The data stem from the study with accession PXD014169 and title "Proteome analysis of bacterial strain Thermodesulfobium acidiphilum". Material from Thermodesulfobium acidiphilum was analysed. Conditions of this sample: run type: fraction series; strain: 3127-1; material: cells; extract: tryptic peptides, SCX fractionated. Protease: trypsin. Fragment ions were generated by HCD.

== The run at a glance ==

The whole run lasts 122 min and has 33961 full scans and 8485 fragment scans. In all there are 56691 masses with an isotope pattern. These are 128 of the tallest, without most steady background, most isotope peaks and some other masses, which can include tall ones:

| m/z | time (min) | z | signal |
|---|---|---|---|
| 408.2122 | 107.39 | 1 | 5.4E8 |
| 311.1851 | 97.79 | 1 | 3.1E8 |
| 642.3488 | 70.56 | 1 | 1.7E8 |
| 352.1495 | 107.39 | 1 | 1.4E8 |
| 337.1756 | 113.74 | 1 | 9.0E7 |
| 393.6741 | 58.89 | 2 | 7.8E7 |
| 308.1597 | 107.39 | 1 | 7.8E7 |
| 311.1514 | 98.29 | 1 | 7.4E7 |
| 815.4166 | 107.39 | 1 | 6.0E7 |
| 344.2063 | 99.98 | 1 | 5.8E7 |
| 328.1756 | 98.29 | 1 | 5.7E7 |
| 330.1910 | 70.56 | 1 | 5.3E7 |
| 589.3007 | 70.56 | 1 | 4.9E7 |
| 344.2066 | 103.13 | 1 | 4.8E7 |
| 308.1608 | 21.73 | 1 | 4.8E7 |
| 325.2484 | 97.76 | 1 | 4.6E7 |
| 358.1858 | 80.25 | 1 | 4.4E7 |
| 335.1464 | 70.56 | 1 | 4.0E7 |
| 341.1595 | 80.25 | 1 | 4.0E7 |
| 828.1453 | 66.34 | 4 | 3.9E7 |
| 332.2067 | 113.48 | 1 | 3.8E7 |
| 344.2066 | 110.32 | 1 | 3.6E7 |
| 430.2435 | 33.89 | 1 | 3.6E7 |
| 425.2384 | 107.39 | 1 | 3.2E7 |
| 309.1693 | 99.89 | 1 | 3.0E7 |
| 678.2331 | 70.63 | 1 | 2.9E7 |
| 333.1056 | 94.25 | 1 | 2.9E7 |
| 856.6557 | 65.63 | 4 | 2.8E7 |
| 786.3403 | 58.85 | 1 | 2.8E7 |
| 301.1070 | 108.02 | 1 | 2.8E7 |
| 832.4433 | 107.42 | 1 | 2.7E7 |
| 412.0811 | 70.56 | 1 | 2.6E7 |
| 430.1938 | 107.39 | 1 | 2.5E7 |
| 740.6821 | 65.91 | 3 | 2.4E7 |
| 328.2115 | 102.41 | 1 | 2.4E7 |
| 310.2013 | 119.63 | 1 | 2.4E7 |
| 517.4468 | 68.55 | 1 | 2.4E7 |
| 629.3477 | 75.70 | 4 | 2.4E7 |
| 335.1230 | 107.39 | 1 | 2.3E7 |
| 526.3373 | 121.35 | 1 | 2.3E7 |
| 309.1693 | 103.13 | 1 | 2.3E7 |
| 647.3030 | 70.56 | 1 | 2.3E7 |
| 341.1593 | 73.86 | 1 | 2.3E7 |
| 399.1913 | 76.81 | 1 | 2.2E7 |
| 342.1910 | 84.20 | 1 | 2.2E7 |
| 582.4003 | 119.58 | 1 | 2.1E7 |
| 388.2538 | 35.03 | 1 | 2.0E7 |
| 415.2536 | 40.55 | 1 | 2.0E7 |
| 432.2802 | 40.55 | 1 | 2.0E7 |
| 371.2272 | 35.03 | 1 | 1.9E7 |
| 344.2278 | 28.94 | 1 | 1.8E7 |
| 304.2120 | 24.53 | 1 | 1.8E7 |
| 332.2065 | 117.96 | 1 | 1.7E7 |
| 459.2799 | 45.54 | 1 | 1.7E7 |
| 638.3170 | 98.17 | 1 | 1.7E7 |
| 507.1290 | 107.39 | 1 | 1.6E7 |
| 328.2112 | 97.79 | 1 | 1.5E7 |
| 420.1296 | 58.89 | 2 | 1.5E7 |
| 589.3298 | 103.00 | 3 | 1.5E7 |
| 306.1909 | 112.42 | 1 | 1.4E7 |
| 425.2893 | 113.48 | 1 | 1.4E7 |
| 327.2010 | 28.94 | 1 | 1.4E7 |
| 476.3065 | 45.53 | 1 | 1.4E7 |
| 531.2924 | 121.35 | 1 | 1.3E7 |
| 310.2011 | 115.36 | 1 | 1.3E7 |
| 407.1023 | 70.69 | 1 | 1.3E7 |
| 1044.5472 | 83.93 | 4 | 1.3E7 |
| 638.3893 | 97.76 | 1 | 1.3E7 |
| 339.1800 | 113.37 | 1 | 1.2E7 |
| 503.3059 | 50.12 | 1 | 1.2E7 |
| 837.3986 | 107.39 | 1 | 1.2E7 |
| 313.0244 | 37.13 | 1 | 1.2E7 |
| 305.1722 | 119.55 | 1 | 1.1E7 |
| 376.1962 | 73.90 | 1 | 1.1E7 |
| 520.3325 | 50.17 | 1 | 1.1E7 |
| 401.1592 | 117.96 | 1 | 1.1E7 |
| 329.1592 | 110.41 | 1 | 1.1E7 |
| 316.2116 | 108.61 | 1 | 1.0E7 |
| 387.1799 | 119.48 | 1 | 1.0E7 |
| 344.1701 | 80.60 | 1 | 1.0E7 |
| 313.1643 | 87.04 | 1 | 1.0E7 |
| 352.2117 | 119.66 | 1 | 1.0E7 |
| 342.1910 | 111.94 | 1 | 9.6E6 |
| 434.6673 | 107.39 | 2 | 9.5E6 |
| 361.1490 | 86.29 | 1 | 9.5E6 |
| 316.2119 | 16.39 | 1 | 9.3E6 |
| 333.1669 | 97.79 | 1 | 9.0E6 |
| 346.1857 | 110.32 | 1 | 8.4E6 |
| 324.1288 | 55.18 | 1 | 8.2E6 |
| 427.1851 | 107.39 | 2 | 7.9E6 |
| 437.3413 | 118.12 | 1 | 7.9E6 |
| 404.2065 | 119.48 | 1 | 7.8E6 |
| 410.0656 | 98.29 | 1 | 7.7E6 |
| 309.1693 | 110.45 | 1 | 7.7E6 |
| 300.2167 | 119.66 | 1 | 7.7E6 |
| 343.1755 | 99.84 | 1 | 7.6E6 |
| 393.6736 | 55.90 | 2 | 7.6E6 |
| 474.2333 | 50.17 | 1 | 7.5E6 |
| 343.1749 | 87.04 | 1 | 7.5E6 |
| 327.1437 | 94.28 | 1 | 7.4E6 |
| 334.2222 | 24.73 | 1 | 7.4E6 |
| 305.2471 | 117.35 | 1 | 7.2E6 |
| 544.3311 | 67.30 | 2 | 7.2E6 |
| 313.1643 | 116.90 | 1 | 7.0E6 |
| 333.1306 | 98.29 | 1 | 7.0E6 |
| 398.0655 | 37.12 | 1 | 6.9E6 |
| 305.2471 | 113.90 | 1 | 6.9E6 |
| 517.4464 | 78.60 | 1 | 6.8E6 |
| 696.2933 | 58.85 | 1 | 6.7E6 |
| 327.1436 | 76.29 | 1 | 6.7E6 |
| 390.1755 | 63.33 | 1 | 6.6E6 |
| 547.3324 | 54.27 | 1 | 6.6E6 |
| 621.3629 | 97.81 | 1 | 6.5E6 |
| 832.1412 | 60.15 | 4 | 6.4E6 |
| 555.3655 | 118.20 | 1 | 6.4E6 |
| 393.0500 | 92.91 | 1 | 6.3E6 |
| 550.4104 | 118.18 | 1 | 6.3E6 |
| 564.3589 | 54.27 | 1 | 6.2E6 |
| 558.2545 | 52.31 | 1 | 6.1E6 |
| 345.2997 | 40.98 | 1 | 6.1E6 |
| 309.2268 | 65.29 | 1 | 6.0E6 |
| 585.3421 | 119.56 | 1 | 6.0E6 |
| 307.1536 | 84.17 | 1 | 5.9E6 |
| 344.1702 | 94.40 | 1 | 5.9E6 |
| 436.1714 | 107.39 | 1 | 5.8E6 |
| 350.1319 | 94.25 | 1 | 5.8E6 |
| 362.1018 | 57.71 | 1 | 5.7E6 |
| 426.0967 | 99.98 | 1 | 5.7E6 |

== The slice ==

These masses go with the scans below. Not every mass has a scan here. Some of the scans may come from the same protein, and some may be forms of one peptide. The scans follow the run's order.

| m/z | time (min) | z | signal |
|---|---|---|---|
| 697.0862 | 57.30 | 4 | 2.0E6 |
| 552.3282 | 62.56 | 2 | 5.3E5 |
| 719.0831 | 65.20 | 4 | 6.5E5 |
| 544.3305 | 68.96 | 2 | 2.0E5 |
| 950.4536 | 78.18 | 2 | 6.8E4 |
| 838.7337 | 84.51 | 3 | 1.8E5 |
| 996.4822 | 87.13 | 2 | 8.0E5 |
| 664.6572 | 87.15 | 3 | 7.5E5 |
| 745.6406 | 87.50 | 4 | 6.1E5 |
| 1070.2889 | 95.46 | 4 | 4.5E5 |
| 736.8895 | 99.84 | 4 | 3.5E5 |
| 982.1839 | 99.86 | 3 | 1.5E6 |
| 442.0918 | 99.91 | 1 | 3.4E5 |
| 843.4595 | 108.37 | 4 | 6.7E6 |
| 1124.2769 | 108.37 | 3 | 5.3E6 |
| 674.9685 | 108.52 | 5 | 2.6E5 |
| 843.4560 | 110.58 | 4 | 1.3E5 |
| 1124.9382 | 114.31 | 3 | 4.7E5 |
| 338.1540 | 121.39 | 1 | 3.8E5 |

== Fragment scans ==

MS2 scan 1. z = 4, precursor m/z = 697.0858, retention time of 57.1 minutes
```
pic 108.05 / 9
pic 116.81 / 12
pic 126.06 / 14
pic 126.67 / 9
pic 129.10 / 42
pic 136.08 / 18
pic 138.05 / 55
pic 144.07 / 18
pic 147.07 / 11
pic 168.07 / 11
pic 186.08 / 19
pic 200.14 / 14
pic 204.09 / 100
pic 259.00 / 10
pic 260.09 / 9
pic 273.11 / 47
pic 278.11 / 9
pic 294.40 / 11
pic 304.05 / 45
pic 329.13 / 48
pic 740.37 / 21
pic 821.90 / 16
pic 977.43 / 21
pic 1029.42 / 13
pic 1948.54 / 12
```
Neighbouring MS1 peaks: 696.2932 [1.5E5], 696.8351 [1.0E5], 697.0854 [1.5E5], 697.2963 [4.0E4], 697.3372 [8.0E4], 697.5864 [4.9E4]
Ions assigned: [(129.10, "y1-H2O+"), (136.08, "imm(Y)"), (740.37, "y12++"), (821.90, "y13++"), (977.43, "y8+")]
Best match: IKDEQGDENLYNIFKEDESEIQK picked at isotope +1
Confidence in the match: 60%
Source protein: Trigger factor (TDSAC_1176, A0A2R4W138), if the peptide is right

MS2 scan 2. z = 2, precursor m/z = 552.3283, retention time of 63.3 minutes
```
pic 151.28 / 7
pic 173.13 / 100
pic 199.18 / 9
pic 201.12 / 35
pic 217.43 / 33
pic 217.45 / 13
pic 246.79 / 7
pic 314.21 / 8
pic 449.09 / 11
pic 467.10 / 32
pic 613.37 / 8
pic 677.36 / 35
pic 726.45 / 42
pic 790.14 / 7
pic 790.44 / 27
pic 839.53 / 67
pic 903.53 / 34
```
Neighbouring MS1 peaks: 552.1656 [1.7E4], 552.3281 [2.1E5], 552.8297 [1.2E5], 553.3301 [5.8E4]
Ions assigned: [(173.13, "a2+"), (201.12, "b2+"), (314.21, "b3+"), (677.36, "y5+"), (726.45, "y6-CH4SO+"), (790.44, "y6+"), (839.53, "y7-CH4SO+"), (903.53, "y7+")]
Best match: TVILM[Oxidation]ELIR
Confidence in the match: 90%
Source protein: ATP synthase subunit beta (atpD, A0A2R4VZU0)

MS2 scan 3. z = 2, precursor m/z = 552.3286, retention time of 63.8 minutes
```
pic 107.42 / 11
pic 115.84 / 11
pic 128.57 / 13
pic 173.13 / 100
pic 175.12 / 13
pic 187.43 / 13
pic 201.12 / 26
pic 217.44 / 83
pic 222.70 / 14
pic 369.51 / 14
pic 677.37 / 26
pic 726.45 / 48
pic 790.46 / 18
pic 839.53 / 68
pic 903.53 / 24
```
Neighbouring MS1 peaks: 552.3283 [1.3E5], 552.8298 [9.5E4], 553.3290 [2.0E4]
The same precursor as scan 2. Shared peaks include that scan's b2+, y5+, y6+ and y7+.
Ions assigned: [(173.13, "a2+"), (175.12, "y1+"), (201.12, "b2+"), (677.37, "y5+"), (790.46, "y6+"), (903.53, "y7+")]
Best match: TVILM[Oxidation]ELIR
Confidence in the match: 99%
Source protein: ATP synthase subunit beta (atpD, A0A2R4VZU0)

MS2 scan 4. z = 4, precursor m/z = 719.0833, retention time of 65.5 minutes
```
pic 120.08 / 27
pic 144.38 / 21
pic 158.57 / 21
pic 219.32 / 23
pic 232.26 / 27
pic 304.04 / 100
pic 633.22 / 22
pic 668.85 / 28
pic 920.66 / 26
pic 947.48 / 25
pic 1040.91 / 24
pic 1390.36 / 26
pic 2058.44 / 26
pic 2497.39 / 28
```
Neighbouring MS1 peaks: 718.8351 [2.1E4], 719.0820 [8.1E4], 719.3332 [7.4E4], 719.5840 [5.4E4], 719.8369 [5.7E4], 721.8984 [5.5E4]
Ions assigned: [(120.08, "imm(F)"), (668.85, "y11++"), (947.48, "y8+")]
Best match: MEEDREFDELEIFEIEEEEGVKK picked at isotope +1
Confidence in the match: 60%
Source protein: DUF1292 domain-containing protein (TDSAC_0644, A0A2R4VZN9), if the peptide is right

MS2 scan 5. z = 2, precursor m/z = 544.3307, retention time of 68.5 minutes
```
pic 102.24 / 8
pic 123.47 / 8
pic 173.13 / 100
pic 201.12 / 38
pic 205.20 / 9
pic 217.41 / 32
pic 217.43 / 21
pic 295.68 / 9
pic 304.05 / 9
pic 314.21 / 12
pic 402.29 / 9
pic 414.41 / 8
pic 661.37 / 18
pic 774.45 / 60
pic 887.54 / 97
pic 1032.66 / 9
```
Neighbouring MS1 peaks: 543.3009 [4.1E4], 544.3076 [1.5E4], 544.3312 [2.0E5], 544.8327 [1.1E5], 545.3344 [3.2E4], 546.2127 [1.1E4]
Relative to scan 2, the neutral mass is about 16.00 Da lighter. The peaks in common include scan 2's b2+ and b3+. Moved by the same mass: that scan's y5+ to 661.37, y6+ to 774.45, y7+ to 887.54.
Ions assigned: [(173.13, "a2+"), (201.12, "b2+"), (314.21, "b3+"), (661.37, "y5+"), (774.45, "y6+"), (887.54, "y7+")]
Best match: TVILMELIR
Confidence in the match: 90%
Source protein: ATP synthase subunit beta (atpD, A0A2R4VZU0)

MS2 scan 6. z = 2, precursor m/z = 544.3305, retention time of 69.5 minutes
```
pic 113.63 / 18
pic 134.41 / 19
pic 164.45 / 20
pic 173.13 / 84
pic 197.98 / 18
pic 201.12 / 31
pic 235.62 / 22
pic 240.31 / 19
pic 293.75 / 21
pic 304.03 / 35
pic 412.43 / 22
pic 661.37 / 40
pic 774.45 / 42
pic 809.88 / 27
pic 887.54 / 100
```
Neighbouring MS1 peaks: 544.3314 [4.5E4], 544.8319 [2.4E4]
The same precursor as scan 5. Recurring here: scan 5's b2+, y5+, y6+ and y7+.
Ions assigned: [(173.13, "a2+"), (201.12, "b2+"), (661.37, "y5+"), (774.45, "y6+"), (887.54, "y7+")]
Best match: TVILMELIR
Confidence in the match: 85%
Source protein: ATP synthase subunit beta (atpD, A0A2R4VZU0)

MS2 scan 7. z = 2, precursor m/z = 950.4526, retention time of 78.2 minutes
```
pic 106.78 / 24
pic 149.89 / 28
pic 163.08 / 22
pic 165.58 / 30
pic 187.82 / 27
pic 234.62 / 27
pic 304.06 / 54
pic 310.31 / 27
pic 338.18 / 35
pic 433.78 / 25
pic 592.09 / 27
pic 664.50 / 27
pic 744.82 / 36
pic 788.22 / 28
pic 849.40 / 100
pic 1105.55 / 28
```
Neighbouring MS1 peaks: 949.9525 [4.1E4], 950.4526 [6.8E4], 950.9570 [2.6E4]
Ions assigned: [(338.18, "y2+"), (849.40, "y7+")]
Best match: IVFEYWPDPELGDYR picked at isotope +1
Confidence in the match: 55%
Source protein: Trigger factor (TDSAC_1176, A0A2R4W138), if the peptide is right

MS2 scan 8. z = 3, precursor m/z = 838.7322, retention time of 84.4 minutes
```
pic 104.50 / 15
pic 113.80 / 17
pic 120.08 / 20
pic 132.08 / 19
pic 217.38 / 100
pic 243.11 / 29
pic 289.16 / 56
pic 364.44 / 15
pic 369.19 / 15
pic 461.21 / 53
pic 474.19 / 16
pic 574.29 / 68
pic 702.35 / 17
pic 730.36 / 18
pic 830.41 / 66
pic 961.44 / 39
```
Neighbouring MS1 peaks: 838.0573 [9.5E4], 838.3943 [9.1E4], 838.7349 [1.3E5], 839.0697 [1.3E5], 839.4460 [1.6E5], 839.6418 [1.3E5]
Ions assigned: [(120.08, "imm(F)"), (243.11, "b2+"), (289.16, "y2+"), (461.21, "y4+"), (574.29, "y5+"), (702.35, "y6+"), (830.41, "y7+")]
Best match: NQYGQEFNITLEVM[Oxidation]QQLGDNR picked at isotope +1
Confidence in the match: 90%
Source protein: ATP synthase subunit beta (atpD, A0A2R4VZU0)

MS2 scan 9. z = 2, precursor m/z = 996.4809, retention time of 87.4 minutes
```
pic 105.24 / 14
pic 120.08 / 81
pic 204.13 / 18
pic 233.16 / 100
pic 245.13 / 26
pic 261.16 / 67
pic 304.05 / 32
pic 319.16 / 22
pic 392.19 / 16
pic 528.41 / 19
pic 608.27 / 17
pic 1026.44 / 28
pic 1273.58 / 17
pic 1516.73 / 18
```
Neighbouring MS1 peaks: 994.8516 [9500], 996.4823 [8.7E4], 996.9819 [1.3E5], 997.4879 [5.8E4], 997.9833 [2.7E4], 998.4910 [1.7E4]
Ions assigned: [(120.08, "imm(F)"), (204.13, "y2+"), (233.16, "a2+"), (245.13, "int. PF"), (261.16, "b2+"), (319.16, "y3+"), (392.19, "int. PFF"), (608.27, "y6+"), (1026.44, "y10+"), (1516.73, "y14+")]
Best match: FLSQPFFVAEAFTGMN[Deamidated]GK
Confidence in the match: 90%
Source protein: ATP synthase subunit beta (atpD, A0A2R4VZU0)

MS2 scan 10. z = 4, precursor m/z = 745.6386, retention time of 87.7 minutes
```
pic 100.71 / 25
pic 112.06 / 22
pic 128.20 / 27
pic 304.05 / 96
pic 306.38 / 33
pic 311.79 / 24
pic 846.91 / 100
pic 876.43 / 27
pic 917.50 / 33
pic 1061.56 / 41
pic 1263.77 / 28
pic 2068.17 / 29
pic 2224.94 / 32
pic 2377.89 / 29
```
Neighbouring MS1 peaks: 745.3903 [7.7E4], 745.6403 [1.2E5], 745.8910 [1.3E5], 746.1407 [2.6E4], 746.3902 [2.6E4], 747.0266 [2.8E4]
Ions assigned: [(846.91, "y15++"), (876.43, "b7+"), (917.50, "y8+")]
Best match: YKDLQDIIAILGMEELSEDDKLTVAR picked at isotope +1
Confidence in the match: 50%
Lower-ranked matches: YKDLQ[Deamidated]DIIAILGMEELSEDDKLTVAR [10%]
A deamidated peptide is hard to tell from a heavier isotope of the unmodified one.
Source protein: ATP synthase subunit beta (atpD, A0A2R4VZU0), if the peptide is right

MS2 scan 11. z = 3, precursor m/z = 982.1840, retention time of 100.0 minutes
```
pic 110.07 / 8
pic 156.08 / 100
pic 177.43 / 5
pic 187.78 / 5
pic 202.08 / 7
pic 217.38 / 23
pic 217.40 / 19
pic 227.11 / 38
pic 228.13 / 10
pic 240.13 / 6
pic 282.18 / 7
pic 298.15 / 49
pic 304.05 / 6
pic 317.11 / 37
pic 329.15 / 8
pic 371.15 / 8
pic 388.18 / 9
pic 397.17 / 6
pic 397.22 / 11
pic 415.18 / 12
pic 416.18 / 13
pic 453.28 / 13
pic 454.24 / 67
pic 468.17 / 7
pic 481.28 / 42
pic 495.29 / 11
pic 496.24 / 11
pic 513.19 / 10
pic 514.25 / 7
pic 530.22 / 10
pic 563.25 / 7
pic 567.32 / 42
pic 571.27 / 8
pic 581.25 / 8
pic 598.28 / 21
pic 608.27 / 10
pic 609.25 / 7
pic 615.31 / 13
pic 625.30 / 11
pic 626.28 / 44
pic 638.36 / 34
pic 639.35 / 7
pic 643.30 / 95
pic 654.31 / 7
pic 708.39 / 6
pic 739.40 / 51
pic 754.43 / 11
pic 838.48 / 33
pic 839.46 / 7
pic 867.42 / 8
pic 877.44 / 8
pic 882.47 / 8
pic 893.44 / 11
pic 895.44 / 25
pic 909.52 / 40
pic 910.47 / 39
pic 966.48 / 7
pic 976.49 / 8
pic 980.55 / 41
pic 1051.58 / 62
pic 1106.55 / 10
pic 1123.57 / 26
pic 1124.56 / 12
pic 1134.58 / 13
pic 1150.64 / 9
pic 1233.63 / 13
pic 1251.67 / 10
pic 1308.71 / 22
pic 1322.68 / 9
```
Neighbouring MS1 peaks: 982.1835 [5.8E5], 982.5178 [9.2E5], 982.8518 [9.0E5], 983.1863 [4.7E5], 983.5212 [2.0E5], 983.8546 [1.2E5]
Ions assigned: [(110.07, "imm(H)"), (156.08, "y1+"), (202.08, "b2+"), (227.11, "y2+"), (228.13, "int. NL"), (298.15, "y3+"), (317.11, "b3+"), (329.15, "int. NDV"), (388.18, "a4+"), (397.22, "y4+"), (415.18, "int. PSET"), (416.18, "b4+"), (454.24, "y5+"), (481.28, "int. PGIGGV"), (513.19, "b5-NH3+"), (514.25, "int. PSETV"), (530.22, "b5+"), (567.32, "y6+"), (571.27, "int. PSETVG"), (615.31, "a6+"), (625.30, "b6-H2O+"), (626.28, "b6-NH3+"), (638.36, "y7+"), (643.30, "b6+"), (739.40, "y8+"), (838.48, "y9+"), (893.44, "b9-NH3+"), (909.52, "y10+"), (980.55, "y11+"), (1051.58, "y12+"), (1106.55, "b12-NH3+"), (1123.57, "b12+"), (1150.64, "y13+"), (1308.71, "y15+")]
Best match: SNDVNLPGIGGVPSETVGTVAAAVTALGVAAH
Confidence in the match: 99%
Source protein: Hydrogenase small subunit (TDSAC_0332, A0A2R4VYU0)

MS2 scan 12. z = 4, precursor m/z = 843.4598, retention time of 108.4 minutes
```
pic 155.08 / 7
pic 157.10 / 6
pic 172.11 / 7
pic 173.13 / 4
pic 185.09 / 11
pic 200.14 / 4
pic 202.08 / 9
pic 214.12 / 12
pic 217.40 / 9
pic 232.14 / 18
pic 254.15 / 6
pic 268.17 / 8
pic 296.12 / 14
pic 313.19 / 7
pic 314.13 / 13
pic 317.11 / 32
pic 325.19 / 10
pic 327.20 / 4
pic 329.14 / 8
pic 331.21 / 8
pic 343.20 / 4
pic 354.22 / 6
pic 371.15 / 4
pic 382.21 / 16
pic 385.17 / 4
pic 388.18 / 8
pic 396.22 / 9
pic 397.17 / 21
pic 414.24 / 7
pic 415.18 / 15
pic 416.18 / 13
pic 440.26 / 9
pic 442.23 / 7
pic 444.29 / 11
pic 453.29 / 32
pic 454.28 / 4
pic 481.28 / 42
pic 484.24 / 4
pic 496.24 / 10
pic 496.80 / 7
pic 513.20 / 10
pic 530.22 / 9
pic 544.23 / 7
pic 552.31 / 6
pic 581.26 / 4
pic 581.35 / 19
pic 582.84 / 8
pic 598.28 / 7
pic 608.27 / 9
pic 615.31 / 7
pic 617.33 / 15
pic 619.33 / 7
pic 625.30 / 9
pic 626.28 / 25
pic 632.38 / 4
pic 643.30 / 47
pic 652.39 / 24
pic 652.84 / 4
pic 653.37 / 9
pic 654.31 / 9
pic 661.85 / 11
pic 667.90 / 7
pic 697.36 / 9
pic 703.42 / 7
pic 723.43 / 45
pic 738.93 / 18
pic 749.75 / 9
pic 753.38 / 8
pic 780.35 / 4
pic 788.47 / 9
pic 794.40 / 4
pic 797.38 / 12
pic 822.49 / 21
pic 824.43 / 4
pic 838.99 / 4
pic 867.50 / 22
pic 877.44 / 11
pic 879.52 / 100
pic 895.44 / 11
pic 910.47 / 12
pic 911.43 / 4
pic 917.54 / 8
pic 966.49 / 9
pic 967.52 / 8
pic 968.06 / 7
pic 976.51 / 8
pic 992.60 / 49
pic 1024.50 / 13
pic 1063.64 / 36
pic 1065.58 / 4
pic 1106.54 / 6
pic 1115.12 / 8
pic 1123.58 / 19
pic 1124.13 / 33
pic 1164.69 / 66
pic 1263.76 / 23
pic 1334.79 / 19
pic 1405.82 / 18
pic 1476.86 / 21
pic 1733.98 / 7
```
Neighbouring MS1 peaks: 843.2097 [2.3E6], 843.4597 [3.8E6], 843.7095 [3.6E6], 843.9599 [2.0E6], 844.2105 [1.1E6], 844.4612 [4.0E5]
Ions assigned: [(155.08, "int. PG"), (157.10, "int. GV"), (185.09, "int. PS"), (202.08, "b2+"), (214.12, "int. VN"), (232.14, "y2+"), (254.15, "int. GVP"), (268.17, "int. LPG"), (296.12, "int. PSE-H2O"), (313.19, "int. VAAA"), (314.13, "int. PSE"), (317.11, "b3+"), (325.19, "int. NLP"), (327.20, "int. VNL"), (329.14, "int. NDV"), (331.21, "y3+"), (343.20, "int. TVAA"), (382.21, "int. NLPG"), (388.18, "a4+"), (415.18, "int. PSET"), (416.18, "b4+"), (440.26, "y9++"), (442.23, "int. DVNL"), (444.29, "y4+"), (481.28, "int. PGIGGV"), (496.80, "y10++"), (513.20, "b5-NH3+"), (530.22, "b5+"), (581.35, "y5+"), (582.84, "y12++"), (615.31, "a6+"), (625.30, "b6-H2O+"), (626.28, "b6-NH3+"), (632.38, "y13++"), (643.30, "b6+"), (652.39, "y6+"), (667.90, "y14++"), (703.42, "y15++"), (723.43, "y7+"), (738.93, "y16++"), (749.75, "y24+++"), (780.35, "b8-NH3+"), (788.47, "y17++"), (797.38, "b8+"), (822.49, "y8+"), (838.99, "y18++"), (867.50, "y19++"), (879.52, "y9+"), (910.47, "b9+"), (992.60, "y10+"), (1024.50, "b11+"), (1063.64, "y11+"), (1106.54, "b12-NH3+"), (1115.12, "y24-H2O++"), (1123.58, "b12+"), (1124.13, "y24++"), (1164.69, "y12+"), (1263.76, "y13+"), (1334.79, "y14+"), (1405.82, "y15+"), (1476.86, "y16+"), (1733.98, "y19+")]
Best match: SNDVNLPGIGGVPSETVGTVAAAVTALGVAAHLVGR picked at isotope +1
Confidence in the match: 99%
Source protein: Hydrogenase small subunit (TDSAC_0332, A0A2R4VYU0)

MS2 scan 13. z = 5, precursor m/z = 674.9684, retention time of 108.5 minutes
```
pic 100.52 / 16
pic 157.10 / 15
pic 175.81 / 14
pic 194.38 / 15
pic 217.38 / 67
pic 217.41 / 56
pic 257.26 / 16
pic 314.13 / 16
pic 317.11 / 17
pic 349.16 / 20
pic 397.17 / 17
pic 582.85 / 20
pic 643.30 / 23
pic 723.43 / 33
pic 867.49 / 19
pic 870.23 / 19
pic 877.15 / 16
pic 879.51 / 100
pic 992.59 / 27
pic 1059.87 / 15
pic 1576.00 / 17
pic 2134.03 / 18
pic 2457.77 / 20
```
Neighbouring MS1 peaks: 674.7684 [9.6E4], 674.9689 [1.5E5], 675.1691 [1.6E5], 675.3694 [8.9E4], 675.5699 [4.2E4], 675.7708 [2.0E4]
Ions assigned: [(157.10, "int. GV"), (314.13, "int. PSE"), (317.11, "b3+"), (582.85, "y12++"), (643.30, "b6+"), (723.43, "y7+"), (867.49, "y19++"), (879.51, "y9+"), (992.59, "y10+")]
Best match: SNDVNLPGIGGVPSETVGTVAAAVTALGVAAHLVGR picked at isotope +1
Confidence in the match: 60%
Source protein: Hydrogenase small subunit (TDSAC_0332, A0A2R4VYU0), if the peptide is right

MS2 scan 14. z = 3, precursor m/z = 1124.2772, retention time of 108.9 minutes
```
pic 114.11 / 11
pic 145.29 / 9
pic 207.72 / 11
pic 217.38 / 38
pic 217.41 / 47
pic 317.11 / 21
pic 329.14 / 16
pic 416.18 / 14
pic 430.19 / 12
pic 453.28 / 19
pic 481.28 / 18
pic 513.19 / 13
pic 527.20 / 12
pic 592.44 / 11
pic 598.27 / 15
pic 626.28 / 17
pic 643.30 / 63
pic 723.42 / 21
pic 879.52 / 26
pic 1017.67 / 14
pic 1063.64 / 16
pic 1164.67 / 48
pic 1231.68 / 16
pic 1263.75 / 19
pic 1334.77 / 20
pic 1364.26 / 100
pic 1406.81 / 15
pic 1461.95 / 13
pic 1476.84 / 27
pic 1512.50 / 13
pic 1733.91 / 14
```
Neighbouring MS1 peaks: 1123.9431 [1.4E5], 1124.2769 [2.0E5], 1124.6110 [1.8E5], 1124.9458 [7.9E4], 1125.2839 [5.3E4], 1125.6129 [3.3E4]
Ions assigned: [(317.11, "b3+"), (329.14, "int. NDV"), (416.18, "b4+"), (481.28, "int. PGIGGV"), (513.19, "b5-NH3+"), (626.28, "b6-NH3+"), (643.30, "b6+"), (723.42, "y7+"), (879.52, "y9+"), (1063.64, "y11+"), (1164.67, "y12+"), (1263.75, "y13+"), (1334.77, "y14+"), (1364.26, "y30++"), (1476.84, "y16+")]
Best match: SNDVNLPGIGGVPSETVGTVAAAVTALGVAAHLVGR picked at isotope +1
Confidence in the match: 90%
Source protein: Hydrogenase small subunit (TDSAC_0332, A0A2R4VYU0)

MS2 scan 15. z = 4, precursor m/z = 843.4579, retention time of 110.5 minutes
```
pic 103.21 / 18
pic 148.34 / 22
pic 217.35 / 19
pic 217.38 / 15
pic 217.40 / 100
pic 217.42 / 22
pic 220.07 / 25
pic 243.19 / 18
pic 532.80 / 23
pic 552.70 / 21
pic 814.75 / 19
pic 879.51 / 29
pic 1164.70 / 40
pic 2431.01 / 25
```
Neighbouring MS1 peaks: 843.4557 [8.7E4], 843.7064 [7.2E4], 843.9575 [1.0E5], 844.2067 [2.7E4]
Ions assigned: [(879.51, "y9+"), (1164.70, "y12+")]
Best match: SNDVNLPGIGGVPSETVGTVAAAVTALGVAAHLVGR picked at isotope +1
Confidence in the match: 55%
Source protein: Hydrogenase small subunit (TDSAC_0332, A0A2R4VYU0), if the peptide is right

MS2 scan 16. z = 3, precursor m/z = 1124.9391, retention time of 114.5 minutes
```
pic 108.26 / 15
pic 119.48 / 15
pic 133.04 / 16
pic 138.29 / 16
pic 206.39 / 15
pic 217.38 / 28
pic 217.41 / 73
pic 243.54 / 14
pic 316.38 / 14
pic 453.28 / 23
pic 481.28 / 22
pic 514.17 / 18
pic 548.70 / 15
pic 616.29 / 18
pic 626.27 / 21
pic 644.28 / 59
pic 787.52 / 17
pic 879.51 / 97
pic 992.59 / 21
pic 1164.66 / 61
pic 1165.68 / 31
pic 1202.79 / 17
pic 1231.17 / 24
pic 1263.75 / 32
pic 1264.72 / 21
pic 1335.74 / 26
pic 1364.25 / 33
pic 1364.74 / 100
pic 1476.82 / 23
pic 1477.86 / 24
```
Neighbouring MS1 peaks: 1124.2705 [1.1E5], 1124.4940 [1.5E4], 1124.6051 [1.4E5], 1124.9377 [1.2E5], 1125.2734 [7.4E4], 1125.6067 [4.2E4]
Ions assigned: [(481.28, "int. PGIGGV"), (514.17, "b5-NH3+"), (616.29, "a6+"), (626.27, "b6-H2O+"), (644.28, "b6+"), (879.51, "y9+"), (992.59, "y10+"), (1263.75, "y13+"), (1364.25, "y30++"), (1364.74, "y30++ isotope")]
Best match: SN[Deamidated]DVNLPGIGGVPSETVGTVAAAVTALGVAAHLVGR picked at isotope +2
Confidence in the match: 40%
Lower-ranked matches: SNDVN[Deamidated]LPGIGGVPSETVGTVAAAVTALGVAAHLVGR picked at isotope +2 [20%]
Source protein: Hydrogenase small subunit (TDSAC_0332, A0A2R4VYU0), if the peptide is right

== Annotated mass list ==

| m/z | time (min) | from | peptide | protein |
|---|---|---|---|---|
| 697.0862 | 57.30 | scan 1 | IKDEQGDENLYNIFKEDESEIQK picked at isotope +1 (uncertain) | Trigger factor (A0A2R4W138), if the peptide is right |
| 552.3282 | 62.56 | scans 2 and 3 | TVILM[Oxidation]ELIR | atpD |
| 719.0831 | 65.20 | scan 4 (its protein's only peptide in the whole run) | MEEDREFDELEIFEIEEEEGVKK picked at isotope +1 (uncertain) | DUF1292 domain-containing protein (A0A2R4VZN9), if the peptide is right (rests on one peptide) |
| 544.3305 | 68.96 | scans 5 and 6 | TVILMELIR | atpD |
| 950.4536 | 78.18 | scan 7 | IVFEYWPDPELGDYR picked at isotope +1 (uncertain) | Trigger factor (A0A2R4W138), if the peptide is right |
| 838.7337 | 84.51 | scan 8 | NQYGQEFNITLEVM[Oxidation]QQLGDNR picked at isotope +1 | atpD |
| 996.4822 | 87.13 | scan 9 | FLSQPFFVAEAFTGMN[Deamidated]GK | atpD |
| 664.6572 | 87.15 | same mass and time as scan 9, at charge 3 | FLSQPFFVAEAFTGMN[Deamidated]GK | atpD |
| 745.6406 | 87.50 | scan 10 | YKDLQDIIAILGMEELSEDDKLTVAR picked at isotope +1 (only a guess) | atpD, if the peptide is right |
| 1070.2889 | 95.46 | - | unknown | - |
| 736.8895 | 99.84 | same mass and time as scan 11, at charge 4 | SNDVNLPGIGGVPSETVGTVAAAVTALGVAAH | Hydrogenase small subunit (A0A2R4VYU0) |
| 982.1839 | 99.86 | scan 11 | SNDVNLPGIGGVPSETVGTVAAAVTALGVAAH | Hydrogenase small subunit (A0A2R4VYU0) |
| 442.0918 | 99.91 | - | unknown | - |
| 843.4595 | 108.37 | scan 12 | SNDVNLPGIGGVPSETVGTVAAAVTALGVAAHLVGR picked at isotope +1 | Hydrogenase small subunit (A0A2R4VYU0) |
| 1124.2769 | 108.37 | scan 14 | SNDVNLPGIGGVPSETVGTVAAAVTALGVAAHLVGR picked at isotope +1 | Hydrogenase small subunit (A0A2R4VYU0) |
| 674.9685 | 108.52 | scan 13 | SNDVNLPGIGGVPSETVGTVAAAVTALGVAAHLVGR picked at isotope +1 (uncertain) | Hydrogenase small subunit (A0A2R4VYU0), if the peptide is right |
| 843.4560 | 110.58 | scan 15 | SNDVNLPGIGGVPSETVGTVAAAVTALGVAAHLVGR picked at isotope +1 (uncertain) | Hydrogenase small subunit (A0A2R4VYU0), if the peptide is right |
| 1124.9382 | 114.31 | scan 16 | SN[Deamidated]DVNLPGIGGVPSETVGTVAAAVTALGVAAHLVGR picked at isotope +2 (only a guess) | Hydrogenase small subunit (A0A2R4VYU0), if the peptide is right |
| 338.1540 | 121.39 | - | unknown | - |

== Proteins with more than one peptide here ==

- Scans 2, 3, 5, 6, 8 and 9: 3 peptides of ATP synthase subunit beta (atpD, A0A2R4VZU0). These scans cover residues 37-57, 163-171 and 407-424 of its 473 residues. Scan 10 may belong here too.
- Scans 11, 12 and 14: 2 peptides of Hydrogenase small subunit (TDSAC_0332, A0A2R4VYU0). These scans cover residues 310-345 of its 356 residues. Scans 13, 15 and 16 may belong here too.